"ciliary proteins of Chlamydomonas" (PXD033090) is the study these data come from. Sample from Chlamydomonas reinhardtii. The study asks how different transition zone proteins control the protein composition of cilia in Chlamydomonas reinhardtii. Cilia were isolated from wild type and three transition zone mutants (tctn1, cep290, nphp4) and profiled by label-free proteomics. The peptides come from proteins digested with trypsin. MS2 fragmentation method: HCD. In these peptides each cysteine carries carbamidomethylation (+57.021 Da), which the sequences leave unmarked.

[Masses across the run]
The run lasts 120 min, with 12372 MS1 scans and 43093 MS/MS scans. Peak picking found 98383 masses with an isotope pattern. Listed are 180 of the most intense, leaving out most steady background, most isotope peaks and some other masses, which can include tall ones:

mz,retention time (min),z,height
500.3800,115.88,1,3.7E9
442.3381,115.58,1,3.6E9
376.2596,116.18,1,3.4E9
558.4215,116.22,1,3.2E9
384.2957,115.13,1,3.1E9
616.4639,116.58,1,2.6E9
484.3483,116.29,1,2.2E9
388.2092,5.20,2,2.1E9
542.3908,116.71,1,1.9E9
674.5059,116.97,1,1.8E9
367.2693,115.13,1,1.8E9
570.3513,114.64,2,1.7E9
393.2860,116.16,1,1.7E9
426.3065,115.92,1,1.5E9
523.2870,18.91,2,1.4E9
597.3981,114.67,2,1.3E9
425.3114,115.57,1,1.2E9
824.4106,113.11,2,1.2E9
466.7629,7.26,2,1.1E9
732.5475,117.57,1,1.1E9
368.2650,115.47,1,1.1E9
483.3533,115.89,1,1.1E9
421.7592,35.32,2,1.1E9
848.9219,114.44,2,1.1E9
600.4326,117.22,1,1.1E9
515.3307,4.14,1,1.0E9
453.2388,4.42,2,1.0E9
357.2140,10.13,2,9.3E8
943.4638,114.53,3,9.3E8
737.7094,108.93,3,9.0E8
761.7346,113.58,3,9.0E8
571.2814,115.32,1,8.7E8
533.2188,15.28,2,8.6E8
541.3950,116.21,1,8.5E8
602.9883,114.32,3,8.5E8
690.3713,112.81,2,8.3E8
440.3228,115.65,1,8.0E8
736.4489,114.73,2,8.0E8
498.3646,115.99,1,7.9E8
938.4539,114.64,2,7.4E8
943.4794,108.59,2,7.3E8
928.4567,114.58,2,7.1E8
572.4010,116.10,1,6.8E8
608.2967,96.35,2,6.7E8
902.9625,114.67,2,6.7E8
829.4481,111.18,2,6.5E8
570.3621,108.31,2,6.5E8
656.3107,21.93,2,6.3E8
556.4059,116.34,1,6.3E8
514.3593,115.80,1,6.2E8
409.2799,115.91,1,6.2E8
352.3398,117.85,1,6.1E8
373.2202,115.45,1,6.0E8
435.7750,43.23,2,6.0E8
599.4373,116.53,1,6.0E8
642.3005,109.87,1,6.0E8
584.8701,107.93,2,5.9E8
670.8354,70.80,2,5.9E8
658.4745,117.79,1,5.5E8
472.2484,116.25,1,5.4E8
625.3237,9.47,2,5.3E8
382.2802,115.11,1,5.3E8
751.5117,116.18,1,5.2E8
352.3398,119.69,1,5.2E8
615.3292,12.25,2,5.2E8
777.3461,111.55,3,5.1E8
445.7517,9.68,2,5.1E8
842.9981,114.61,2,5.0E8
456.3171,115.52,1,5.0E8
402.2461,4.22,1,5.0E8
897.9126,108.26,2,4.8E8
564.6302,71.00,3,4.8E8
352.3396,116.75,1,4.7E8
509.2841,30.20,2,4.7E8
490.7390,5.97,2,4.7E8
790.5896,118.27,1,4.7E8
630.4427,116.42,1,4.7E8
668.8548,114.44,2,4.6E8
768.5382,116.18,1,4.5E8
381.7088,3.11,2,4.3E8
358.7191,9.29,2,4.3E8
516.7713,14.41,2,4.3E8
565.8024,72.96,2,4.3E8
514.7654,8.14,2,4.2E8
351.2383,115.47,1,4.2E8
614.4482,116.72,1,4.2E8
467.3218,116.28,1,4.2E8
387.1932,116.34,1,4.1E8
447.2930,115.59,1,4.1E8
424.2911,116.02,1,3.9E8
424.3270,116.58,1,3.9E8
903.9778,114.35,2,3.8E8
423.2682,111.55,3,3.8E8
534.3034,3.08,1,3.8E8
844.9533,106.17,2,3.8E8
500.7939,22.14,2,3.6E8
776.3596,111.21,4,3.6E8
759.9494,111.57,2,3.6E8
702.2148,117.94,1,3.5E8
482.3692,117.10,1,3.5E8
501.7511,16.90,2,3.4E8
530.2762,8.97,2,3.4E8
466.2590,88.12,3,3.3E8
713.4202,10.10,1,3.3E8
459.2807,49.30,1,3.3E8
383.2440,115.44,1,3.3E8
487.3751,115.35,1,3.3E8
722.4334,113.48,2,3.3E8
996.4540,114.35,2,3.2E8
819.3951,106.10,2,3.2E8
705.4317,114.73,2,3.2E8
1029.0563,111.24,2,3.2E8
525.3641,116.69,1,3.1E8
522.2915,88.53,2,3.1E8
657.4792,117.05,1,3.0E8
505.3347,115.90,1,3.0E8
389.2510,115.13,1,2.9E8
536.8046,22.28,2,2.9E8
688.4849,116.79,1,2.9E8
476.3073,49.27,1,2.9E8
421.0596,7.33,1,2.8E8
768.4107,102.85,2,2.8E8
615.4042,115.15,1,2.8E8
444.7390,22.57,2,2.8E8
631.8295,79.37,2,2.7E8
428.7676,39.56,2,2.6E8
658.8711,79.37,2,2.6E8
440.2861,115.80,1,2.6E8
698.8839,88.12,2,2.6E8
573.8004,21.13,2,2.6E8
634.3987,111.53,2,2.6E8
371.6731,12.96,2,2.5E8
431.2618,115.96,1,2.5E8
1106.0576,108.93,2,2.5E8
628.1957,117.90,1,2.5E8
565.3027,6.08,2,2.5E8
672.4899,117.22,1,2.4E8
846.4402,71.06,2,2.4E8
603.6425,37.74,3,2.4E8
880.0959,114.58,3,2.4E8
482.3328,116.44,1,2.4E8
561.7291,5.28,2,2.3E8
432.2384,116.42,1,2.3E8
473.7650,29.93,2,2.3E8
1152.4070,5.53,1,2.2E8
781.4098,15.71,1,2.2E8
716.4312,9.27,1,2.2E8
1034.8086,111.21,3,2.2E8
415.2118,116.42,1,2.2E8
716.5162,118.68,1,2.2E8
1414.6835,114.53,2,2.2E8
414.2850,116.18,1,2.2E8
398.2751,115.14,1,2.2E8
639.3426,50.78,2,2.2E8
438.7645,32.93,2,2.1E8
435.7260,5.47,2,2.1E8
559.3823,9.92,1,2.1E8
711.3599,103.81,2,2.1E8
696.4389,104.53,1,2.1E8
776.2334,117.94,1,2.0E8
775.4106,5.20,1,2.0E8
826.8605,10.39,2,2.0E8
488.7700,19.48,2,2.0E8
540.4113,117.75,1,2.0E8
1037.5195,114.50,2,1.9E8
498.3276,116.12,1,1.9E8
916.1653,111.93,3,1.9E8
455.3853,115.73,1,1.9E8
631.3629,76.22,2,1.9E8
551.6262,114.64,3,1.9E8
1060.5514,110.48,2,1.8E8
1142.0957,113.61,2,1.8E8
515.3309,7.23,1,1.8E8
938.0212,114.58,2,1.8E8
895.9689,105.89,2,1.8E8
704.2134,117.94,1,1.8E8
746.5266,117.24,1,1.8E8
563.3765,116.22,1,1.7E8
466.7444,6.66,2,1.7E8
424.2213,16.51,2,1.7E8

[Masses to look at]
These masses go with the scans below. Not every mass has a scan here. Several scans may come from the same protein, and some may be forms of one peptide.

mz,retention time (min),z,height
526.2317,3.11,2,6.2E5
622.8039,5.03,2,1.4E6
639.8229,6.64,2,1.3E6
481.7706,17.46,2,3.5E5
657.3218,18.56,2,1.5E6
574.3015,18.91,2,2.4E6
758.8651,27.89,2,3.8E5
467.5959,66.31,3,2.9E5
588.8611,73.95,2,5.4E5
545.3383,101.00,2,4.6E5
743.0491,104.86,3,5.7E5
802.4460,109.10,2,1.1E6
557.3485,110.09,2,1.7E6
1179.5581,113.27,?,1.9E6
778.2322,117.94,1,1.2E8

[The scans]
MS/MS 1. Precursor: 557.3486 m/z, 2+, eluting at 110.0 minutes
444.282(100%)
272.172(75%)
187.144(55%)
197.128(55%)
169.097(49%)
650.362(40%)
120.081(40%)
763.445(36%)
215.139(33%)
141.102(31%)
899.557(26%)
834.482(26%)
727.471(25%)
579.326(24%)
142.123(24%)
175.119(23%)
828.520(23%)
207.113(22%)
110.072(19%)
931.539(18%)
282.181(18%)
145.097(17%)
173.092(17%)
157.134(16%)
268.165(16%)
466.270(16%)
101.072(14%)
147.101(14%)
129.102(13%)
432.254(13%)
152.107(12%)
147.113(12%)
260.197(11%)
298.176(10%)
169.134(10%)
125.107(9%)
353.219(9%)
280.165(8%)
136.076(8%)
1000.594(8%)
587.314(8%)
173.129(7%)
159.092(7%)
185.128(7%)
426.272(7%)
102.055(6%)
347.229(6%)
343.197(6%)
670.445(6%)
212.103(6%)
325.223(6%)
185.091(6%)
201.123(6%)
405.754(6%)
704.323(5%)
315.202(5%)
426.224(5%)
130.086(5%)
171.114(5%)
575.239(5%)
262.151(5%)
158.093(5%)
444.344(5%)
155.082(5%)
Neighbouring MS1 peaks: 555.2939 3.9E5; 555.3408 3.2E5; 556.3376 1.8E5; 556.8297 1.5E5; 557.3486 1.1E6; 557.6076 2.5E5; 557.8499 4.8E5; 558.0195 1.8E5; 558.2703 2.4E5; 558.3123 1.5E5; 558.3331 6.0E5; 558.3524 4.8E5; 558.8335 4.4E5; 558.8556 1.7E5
Best match: LTATGLLPSLK (99%)
Assigned peaks: 444.282 = y4; 187.144 = a2; 197.128 = b2-H2O; 215.139 = b2; 899.557 = y9; 727.471 = y7; 828.520 = y8; 268.165 = b3-H2O; 129.102 = y1-H2O; 147.113 = y1; 260.197 = y2; 298.176 = int. LPS; 280.165 = int. LPS-H2O; 426.272 = y4-H2O; 347.229 = y3; 343.197 = int. ATGL; 670.445 = y6; 405.754 = y8-H2O^2+; 130.086 = y1-NH3
Likely interfering peptide: LAPALAFGLSR/2 at m/z 558.33, with 175.119 = y1; 185.128 = b2; 262.151 = y2; 282.181 = b3; 353.219 = b4; 432.254 = y4; 579.326 = y5; 650.362 = y6; 763.445 = y7; 834.482 = y8; 931.539 = y9

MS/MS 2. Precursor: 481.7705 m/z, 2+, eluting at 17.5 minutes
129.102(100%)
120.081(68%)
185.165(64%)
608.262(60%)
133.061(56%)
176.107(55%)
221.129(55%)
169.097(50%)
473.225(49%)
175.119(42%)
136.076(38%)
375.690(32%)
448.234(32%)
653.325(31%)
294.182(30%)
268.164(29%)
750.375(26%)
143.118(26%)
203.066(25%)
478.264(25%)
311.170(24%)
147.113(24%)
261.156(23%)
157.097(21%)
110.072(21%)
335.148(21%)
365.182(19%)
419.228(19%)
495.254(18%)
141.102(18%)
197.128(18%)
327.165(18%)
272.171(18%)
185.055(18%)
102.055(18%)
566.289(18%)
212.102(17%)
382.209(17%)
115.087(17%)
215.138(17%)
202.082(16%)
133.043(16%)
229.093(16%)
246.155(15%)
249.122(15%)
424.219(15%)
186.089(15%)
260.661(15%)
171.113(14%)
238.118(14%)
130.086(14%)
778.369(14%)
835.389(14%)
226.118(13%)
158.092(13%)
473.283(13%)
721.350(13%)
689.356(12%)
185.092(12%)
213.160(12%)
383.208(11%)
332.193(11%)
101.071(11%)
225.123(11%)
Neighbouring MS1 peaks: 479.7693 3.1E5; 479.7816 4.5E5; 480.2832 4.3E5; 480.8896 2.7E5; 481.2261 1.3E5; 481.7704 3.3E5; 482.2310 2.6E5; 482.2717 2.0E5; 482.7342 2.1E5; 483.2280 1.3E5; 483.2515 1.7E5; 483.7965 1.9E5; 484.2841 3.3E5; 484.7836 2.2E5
Best match: VLPSAAYNK (99%)
Assigned peaks: 129.102 = y1-H2O; 185.165 = a2; 136.076 = imm(Y); 375.690 = y7^2+; 653.325 = y6; 750.375 = y7; 147.113 = y1; 261.156 = y2; 495.254 = y4; 327.165 = y6^2+; 566.289 = y5; 424.219 = y3; 130.086 = y1-NH3; 213.160 = b2

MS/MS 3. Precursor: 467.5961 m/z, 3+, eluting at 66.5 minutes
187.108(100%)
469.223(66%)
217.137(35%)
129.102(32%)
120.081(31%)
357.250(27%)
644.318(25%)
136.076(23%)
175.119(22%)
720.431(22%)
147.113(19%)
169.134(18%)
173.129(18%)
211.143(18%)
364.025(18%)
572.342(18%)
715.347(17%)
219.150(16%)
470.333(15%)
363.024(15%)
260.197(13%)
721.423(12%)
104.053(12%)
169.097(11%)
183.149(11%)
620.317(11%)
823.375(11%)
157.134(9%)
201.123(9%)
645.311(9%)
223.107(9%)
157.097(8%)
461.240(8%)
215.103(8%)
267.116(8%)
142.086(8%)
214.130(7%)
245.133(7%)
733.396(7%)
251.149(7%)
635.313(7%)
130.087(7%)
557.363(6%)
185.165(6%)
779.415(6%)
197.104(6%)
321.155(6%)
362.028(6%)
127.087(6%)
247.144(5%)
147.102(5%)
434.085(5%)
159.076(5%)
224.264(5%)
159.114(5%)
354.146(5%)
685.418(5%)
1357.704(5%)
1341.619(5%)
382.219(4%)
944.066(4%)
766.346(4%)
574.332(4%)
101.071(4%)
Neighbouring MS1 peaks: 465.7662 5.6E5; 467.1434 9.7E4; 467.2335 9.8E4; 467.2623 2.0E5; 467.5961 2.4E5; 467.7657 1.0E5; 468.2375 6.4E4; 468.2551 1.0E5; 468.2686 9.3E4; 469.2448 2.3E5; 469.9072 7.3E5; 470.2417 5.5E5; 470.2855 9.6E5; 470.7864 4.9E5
Best match: GRPAFDAISQPLK isolated at M+1 (99%)
Assigned peaks: 129.102 = y1-H2O; 120.081 = imm(F); 357.250 = y3; 644.318 = b6; 147.113 = y1; 572.342 = y5; 715.347 = b7; 260.197 = y2; 214.130 = b2; 130.087 = y1-NH3; 197.104 = b2-NH3; 685.418 = y6; 382.219 = b4; 101.071 = imm(Q)

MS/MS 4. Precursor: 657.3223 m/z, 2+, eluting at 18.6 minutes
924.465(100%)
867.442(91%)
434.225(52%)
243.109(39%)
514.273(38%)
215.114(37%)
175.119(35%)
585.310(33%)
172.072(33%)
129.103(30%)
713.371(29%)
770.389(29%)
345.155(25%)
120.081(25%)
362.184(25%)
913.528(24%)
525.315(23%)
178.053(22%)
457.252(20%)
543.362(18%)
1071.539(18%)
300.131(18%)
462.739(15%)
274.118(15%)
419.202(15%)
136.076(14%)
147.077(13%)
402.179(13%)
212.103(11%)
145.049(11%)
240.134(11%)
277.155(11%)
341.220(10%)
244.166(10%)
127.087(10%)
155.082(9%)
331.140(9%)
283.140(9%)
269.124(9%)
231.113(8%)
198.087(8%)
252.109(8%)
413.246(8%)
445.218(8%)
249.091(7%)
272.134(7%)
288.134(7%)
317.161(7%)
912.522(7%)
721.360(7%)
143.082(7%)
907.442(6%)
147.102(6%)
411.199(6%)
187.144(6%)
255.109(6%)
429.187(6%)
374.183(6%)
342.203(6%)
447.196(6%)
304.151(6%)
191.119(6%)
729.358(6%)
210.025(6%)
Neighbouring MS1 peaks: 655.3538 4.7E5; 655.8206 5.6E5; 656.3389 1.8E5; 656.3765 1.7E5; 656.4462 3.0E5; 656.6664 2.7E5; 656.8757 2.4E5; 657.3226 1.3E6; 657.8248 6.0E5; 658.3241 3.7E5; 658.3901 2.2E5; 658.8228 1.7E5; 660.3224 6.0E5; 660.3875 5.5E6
Best match: GGGAFGPGGAAGPGQR (99%)
Assigned peaks: 924.465 = y11; 867.442 = y10; 434.225 = y10^2+; 243.109 = b4; 514.273 = y5; 215.114 = a4; 175.119 = y1; 585.310 = y6; 172.072 = b3; 713.371 = y8; 770.389 = y9; 120.081 = imm(F); 457.252 = y4; 1071.539 = y12; 462.739 = y11^2+; 419.202 = a6; 212.103 = int. GPG; 127.087 = int. GP-CO; 155.082 = int. GP; 283.140 = int. PGQ; 269.124 = int. GPGG; 143.082 = int. AA; 907.442 = y11-NH3; 411.199 = int. PGGAAG; 429.187 = b6-H2O; 447.196 = b6

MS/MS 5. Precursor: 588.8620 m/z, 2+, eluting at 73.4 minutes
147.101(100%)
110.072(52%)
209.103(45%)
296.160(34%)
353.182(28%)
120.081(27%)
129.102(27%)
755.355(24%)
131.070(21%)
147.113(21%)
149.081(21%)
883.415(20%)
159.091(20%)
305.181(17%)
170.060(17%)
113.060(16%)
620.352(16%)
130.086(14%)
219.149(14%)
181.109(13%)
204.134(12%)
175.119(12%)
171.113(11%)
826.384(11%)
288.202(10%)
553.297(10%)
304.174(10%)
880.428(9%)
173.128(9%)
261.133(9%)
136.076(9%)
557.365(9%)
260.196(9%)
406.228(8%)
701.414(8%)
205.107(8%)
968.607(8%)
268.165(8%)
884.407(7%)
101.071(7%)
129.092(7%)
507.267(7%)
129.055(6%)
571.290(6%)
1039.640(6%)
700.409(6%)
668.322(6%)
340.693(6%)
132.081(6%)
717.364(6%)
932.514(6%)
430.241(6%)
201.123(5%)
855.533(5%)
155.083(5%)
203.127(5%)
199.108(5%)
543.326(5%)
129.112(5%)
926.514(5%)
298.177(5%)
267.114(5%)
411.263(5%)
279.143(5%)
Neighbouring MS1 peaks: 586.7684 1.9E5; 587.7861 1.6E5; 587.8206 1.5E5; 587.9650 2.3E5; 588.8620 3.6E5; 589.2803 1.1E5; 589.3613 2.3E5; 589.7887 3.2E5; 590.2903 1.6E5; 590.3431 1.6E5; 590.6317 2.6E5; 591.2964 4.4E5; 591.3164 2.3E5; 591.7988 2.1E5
Best match: HAIANLPTVLK (99%)
Assigned peaks: 110.072 = imm(H); 209.103 = b2; 129.102 = y1-H2O; 147.113 = y1; 620.352 = b6; 130.086 = y1-NH3; 181.109 = a2; 304.174 = b3-H2O; 557.365 = y5; 260.196 = y2; 968.607 = y9; 507.267 = b5; 1039.640 = y10; 855.533 = y8; 298.177 = int. PTV; 411.263 = int. LPTV

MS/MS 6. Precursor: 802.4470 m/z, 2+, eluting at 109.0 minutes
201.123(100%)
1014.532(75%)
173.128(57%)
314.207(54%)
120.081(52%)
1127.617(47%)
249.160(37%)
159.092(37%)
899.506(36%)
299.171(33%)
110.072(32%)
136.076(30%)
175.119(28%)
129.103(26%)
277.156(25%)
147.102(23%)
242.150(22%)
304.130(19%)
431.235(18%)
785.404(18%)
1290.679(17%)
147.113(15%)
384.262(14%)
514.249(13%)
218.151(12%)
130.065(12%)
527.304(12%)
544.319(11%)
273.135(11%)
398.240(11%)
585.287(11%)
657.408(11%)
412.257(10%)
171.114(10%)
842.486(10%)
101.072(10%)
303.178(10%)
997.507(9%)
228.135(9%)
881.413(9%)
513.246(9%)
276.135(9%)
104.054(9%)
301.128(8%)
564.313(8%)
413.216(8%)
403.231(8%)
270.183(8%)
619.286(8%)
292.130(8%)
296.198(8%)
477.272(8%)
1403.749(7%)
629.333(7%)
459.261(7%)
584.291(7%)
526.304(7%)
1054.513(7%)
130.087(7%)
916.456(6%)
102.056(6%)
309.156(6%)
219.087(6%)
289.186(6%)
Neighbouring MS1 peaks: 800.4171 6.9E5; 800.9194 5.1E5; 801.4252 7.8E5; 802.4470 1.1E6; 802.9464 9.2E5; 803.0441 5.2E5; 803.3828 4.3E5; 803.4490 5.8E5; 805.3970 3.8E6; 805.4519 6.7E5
Best match: TVLYLN[+0.9840]GGQLIQQR (99%)
Assigned peaks: 201.123 = b2; 1014.532 = y9; 173.128 = a2; 314.207 = b3; 1127.617 = y10; 249.160 = int. LY-CO; 899.506 = y8; 299.171 = int. GQL; 136.076 = imm(Y); 175.119 = y1; 277.156 = int. LY; 242.150 = int. QL; 431.235 = y3; 1290.679 = y11; 544.319 = y4; 657.408 = y5; 412.257 = int. GQLI; 842.486 = y7; 101.072 = imm(Q); 303.178 = y2; 997.507 = y9-NH3; 564.313 = y10^2+; 296.198 = b3-H2O; 477.272 = b4; 459.261 = b4-H2O

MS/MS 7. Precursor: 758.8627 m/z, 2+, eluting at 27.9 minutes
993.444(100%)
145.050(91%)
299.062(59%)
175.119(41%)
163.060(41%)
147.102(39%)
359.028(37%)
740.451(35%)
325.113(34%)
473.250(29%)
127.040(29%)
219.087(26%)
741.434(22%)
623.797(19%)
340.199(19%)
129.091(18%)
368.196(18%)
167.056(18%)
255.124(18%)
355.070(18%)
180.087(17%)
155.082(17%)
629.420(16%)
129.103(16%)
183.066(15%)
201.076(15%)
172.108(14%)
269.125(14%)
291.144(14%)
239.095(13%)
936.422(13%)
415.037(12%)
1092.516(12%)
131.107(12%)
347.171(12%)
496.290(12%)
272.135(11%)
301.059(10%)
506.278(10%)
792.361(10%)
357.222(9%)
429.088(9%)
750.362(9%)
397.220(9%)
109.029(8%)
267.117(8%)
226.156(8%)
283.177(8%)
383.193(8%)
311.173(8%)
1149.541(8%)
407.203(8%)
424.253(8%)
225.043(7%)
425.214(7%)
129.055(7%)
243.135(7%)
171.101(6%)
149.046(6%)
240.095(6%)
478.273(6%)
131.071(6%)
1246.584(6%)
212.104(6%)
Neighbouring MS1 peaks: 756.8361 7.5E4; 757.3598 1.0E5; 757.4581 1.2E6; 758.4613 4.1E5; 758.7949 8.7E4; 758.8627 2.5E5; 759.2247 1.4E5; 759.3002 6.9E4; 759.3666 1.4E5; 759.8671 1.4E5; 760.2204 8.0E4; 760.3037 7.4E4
Best match: GVGGPGVGGSTSMPNSR (99%)
Assigned peaks: 993.444 = y10; 175.119 = y1; 473.250 = y4; 623.797 = y13^2+; 340.199 = a5; 368.196 = b5; 129.103 = a2; 269.125 = int. GGPG; 936.422 = y9; 1092.516 = y11; 506.278 = b7-H2O; 792.361 = y7; 750.362 = p-NH3^2+; 397.220 = a6; 311.173 = int. VGGP; 1149.541 = y12; 407.203 = b6-H2O; 425.214 = b6; 1246.584 = y13; 212.104 = int. GGP

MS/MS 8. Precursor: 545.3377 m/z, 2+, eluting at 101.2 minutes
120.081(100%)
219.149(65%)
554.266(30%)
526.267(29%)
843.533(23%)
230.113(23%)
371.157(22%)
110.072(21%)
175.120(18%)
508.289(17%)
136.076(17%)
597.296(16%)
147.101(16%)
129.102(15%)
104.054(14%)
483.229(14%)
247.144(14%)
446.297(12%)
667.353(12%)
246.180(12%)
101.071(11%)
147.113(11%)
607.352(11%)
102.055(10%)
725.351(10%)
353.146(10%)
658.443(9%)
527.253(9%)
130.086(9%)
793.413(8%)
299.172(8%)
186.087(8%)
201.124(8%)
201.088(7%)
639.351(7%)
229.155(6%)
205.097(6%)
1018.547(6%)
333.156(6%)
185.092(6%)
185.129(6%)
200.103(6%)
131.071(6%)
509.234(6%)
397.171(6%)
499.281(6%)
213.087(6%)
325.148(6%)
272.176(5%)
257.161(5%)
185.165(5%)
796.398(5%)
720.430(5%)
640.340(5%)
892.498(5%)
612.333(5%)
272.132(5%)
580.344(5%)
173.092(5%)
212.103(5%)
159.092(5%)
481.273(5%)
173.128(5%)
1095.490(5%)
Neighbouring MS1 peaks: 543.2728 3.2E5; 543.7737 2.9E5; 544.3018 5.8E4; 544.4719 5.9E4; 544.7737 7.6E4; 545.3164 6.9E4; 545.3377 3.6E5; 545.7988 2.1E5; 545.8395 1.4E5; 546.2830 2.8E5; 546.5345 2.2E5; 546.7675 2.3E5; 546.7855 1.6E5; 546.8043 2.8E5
Best match: VFGQLVTVVK (99%)
Assigned peaks: 120.081 = imm(F); 219.149 = a2; 843.533 = y8; 129.102 = y1-H2O; 247.144 = b2; 446.297 = y4; 246.180 = y2; 101.071 = imm(Q); 147.113 = y1; 658.443 = y6; 130.086 = y1-NH3; 299.172 = int. GQL; 229.155 = y2-NH3; 333.156 = int. FGQ

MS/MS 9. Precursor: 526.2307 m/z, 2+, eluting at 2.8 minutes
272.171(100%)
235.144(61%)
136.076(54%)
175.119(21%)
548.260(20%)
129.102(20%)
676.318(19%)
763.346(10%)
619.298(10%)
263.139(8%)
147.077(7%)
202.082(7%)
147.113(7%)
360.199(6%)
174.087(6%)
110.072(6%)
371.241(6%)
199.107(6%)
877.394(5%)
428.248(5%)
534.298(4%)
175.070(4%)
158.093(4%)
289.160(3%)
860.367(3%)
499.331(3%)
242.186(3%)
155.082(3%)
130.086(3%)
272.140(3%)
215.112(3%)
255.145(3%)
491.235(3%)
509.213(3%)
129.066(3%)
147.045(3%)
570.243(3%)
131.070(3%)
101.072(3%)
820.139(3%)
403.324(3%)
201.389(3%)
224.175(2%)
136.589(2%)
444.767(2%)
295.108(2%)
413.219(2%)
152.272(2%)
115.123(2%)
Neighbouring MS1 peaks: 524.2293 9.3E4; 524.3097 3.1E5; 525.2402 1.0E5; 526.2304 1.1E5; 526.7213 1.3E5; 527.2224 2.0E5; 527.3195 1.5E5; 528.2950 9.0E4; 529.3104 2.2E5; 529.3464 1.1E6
Best match: SSNSGAGMANR (90%)
Assigned peaks: 175.119 = y1; 548.260 = y5; 676.318 = y7; 763.346 = y8; 619.298 = y6; 147.077 = a2; 360.199 = y3; 877.394 = y9; 175.070 = b2; 158.093 = y1-NH3; 289.160 = y2; 860.367 = y9-NH3; 491.235 = y4

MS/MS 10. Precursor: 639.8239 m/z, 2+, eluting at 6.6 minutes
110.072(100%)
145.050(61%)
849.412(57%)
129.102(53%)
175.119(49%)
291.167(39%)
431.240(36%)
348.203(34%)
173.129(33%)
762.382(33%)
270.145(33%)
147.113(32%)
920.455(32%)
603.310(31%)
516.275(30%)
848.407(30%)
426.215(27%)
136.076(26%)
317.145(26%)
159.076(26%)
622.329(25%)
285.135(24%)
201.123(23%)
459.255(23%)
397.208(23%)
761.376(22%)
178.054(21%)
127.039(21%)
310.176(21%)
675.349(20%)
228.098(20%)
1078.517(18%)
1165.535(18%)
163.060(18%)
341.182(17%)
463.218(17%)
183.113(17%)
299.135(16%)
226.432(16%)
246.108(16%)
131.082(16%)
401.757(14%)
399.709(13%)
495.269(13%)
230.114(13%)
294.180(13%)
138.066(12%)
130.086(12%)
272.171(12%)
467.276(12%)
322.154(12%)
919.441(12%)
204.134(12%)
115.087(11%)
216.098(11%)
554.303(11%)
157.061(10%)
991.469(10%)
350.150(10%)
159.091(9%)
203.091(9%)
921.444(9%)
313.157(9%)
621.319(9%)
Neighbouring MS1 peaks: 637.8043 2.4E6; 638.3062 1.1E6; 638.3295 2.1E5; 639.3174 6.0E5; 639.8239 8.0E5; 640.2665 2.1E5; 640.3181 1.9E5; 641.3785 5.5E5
Best match: ISSAASSASGPAGSK isolated at M+1 (99%)
Assigned peaks: 849.412 = y10 M+1; 129.102 = y1-H2O; 291.167 = y3; 173.129 = a2; 762.382 = y9 M+1; 270.145 = b3-H2O; 147.113 = y1; 603.310 = y7; 516.275 = y6; 848.407 = y10; 317.145 = int. SSAA; 201.123 = b2; 459.255 = y5; 761.376 = y9; 228.098 = int. SSA-H2O; 341.182 = b4-H2O; 183.113 = b2-H2O; 246.108 = int. SSA; 230.114 = int. SAA; 130.086 = y1-NH3; 919.441 = y11; 216.098 = int. ASG

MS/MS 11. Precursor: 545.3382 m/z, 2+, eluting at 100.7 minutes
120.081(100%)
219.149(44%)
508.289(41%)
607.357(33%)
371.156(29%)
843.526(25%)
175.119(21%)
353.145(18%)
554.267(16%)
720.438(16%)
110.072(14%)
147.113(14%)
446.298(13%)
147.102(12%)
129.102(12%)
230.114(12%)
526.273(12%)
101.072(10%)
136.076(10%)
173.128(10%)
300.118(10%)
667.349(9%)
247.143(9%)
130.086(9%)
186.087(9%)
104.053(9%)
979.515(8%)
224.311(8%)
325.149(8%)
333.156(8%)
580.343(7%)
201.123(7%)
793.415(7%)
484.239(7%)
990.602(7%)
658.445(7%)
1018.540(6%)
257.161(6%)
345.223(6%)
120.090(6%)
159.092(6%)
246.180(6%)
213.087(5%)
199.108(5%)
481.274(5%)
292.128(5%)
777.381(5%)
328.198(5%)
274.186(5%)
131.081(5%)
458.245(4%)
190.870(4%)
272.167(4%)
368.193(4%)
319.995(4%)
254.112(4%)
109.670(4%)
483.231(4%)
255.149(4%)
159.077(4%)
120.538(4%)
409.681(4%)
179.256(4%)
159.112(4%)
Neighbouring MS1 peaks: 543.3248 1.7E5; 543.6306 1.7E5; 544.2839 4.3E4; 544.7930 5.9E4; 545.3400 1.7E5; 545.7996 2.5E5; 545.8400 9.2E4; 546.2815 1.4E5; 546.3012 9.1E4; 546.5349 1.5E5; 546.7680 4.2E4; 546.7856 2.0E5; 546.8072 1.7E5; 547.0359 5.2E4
The same precursor as scan 8. Shared peaks include scan 8's b2, y1, y2, y4, y6 and y8.
Best match: VFGQLVTVVK (99%)
Assigned peaks: 120.081 = imm(F); 219.149 = a2; 843.526 = y8; 147.113 = y1; 446.298 = y4; 129.102 = y1-H2O; 101.072 = imm(Q); 247.143 = b2; 130.086 = y1-NH3; 333.156 = int. FGQ; 990.602 = y9; 658.445 = y6; 246.180 = y2

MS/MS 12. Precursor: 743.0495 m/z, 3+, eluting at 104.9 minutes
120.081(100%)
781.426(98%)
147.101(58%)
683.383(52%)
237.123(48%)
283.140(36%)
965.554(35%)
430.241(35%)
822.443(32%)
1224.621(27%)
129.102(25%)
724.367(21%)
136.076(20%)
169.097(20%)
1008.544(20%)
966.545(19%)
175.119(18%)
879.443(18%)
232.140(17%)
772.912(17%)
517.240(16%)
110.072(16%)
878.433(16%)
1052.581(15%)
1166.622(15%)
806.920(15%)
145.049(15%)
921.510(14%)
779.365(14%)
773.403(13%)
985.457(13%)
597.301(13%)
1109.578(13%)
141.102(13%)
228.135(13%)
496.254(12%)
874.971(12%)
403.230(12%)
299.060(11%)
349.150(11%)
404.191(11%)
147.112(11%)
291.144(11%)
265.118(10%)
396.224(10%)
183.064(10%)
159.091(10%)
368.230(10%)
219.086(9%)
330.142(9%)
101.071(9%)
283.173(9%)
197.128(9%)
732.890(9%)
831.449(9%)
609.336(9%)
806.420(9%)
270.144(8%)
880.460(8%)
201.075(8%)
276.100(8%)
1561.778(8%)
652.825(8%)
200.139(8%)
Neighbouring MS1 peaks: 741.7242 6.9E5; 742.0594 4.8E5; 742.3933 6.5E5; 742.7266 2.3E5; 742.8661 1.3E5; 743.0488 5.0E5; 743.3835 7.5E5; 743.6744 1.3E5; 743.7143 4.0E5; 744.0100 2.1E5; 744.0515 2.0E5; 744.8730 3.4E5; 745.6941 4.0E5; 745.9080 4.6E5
Best match: SGFGMSVPANLNSPGKPGVPASR (90%)
Assigned peaks: 120.081 = imm(F); 781.426 = y16^2+; 683.383 = y7; 283.140 = int. PAN; 965.554 = y10; 430.241 = y4; 822.443 = y17-NH3^2+; 175.119 = y1; 772.912 = y16-NH3^2+; 1052.581 = y11; 1166.622 = y12; 597.301 = int. PANLNS; 349.150 = b4; 396.224 = int. PANL; 732.890 = y15^2+; 276.100 = int. GMS

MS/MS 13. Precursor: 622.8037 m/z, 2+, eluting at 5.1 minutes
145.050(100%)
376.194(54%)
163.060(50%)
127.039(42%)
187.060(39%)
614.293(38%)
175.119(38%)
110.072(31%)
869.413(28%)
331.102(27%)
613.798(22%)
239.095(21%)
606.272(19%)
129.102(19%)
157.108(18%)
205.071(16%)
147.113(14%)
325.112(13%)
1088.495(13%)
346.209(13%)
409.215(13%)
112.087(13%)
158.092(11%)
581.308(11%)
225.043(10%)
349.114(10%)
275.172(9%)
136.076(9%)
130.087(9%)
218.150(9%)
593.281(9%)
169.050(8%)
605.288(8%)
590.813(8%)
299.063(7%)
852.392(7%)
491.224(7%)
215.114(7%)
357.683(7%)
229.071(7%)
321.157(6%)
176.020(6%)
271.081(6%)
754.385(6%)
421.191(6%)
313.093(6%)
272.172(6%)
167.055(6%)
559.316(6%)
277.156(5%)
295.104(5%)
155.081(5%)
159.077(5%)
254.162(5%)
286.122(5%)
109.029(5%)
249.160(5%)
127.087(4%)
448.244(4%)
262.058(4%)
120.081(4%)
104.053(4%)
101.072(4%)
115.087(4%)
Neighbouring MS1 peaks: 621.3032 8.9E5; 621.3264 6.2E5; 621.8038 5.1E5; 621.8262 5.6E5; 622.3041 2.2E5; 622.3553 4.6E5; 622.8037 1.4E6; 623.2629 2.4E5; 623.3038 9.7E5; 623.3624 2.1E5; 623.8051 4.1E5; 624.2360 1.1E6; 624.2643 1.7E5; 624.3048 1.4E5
Best match: RPGAGVSEDGSGR (90%)
Assigned peaks: 376.194 = y4; 614.293 = p-NH3^2+; 175.119 = y1; 869.413 = b9; 613.798 = p-H2O^2+; 157.108 = y1-H2O; 1088.495 = y12; 112.087 = imm(R-NH3); 158.092 = y1-NH3; 852.392 = b9-NH3; 491.224 = y5; 215.114 = y2-NH3; 754.385 = b8; 254.162 = b2

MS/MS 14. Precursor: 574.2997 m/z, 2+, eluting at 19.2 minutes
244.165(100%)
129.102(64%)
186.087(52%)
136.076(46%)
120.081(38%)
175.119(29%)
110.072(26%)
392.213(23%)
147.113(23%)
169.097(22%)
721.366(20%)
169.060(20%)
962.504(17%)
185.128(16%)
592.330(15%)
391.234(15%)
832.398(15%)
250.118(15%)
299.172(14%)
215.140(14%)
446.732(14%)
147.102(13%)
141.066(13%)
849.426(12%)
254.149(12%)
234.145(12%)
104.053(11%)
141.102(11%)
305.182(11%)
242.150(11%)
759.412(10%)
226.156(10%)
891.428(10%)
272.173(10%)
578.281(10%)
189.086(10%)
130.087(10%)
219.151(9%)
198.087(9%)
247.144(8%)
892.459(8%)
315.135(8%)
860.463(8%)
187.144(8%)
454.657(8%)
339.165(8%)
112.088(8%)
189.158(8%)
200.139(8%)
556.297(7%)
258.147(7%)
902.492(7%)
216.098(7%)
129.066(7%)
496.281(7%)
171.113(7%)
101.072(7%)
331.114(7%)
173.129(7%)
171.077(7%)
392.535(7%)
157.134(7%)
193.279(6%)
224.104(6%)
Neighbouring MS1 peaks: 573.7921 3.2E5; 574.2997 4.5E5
Best match: ANLQESISASK (99%)
Assigned peaks: 129.102 = y1-H2O; 186.087 = b2; 392.213 = y4; 147.113 = y1; 721.366 = y7; 169.060 = b2-NH3; 962.504 = y9; 592.330 = y6; 832.398 = y8-NH3; 299.172 = b3; 849.426 = y8; 234.145 = y2; 305.182 = y3; 130.087 = y1-NH3; 101.072 = imm(Q)

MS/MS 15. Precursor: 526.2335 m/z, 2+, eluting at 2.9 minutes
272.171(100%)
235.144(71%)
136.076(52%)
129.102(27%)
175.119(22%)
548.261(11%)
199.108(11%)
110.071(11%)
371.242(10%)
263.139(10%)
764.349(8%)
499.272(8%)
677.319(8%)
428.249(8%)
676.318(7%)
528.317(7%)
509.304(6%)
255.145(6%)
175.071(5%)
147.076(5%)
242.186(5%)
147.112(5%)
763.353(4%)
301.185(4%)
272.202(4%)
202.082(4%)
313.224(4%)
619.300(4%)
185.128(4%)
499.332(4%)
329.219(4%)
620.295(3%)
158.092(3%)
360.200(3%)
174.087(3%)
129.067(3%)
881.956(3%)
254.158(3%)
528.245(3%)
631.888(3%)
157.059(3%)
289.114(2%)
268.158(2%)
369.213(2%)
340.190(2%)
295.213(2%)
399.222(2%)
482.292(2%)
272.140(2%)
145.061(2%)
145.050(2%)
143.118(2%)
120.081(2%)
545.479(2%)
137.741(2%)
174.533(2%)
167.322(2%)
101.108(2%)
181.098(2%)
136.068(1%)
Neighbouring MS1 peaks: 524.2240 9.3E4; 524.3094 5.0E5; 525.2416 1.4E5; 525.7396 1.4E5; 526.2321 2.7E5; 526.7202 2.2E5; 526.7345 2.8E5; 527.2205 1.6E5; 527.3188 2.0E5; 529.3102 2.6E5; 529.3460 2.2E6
Same precursor as scan 9 and at about the same time. Shared peaks include that scan's b2, y1, y3, y5, y6, y7 and y8.
Best match: SSNSGAGMANR (90%)
Assigned peaks: 175.119 = y1; 548.261 = y5; 676.318 = y7; 175.071 = b2; 147.076 = a2; 763.353 = y8; 619.300 = y6; 158.092 = y1-NH3; 360.200 = y3; 157.059 = b2-H2O; 289.114 = b3

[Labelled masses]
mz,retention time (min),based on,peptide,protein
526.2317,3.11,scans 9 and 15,SSNSGAGMANR,Uncharacterized protein (A0A2K3D3I5)
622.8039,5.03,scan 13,RPGAGVSEDGSGR,Uncharacterized protein (A0A2K3D3I5)
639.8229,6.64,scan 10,ISSAASSASGPAGSK isolated at M+1,Uncharacterized protein (A0A2K3D3I5)
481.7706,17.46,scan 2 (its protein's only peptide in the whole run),VLPSAAYNK,Uncharacterized protein (A0A2K3CNH2) (rests on one peptide)
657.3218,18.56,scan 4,GGGAFGPGGAAGPGQR,Uncharacterized protein (A0A2K3D3I5)
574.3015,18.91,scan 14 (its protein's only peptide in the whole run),ANLQESISASK,Translin-associated factor X-interacting protein 1 N-terminal domain-containing protein (A0A2K3DAK4) (rests on one peptide)
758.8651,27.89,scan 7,GVGGPGVGGSTSMPNSR,Uncharacterized protein (A0A2K3D3I5)
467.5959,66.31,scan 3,GRPAFDAISQPLK isolated at M+1,Uncharacterized protein (A0A2K3D3I5)
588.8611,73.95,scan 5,HAIANLPTVLK,Uncharacterized protein (A0A2K3D3I5)
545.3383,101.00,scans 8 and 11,VFGQLVTVVK,Uncharacterized protein (A0A2K3D3I5)
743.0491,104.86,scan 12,SGFGMSVPANLNSPGKPGVPASR,Uncharacterized protein (A0A2K3D3I5)
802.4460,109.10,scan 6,TVLYLN[+0.9840]GGQLIQQR,Uncharacterized protein (A0A2K3D3I5)
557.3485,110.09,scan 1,LTATGLLPSLK,Uncharacterized protein (A0A2K3D3I5)
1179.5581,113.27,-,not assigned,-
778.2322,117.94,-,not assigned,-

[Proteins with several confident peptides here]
- Scans 1, 3, 4, 5, 6, 7, 8, 9, 10, 11, 12, 13 and 15: 11 peptides of Uncharacterized protein (CHLRE_12g497000v5, A0A2K3D3I5). These scans cover residues 48-72, 75-87, 305-314, 587-597, 744-783 and 796-850 of its 948 residues.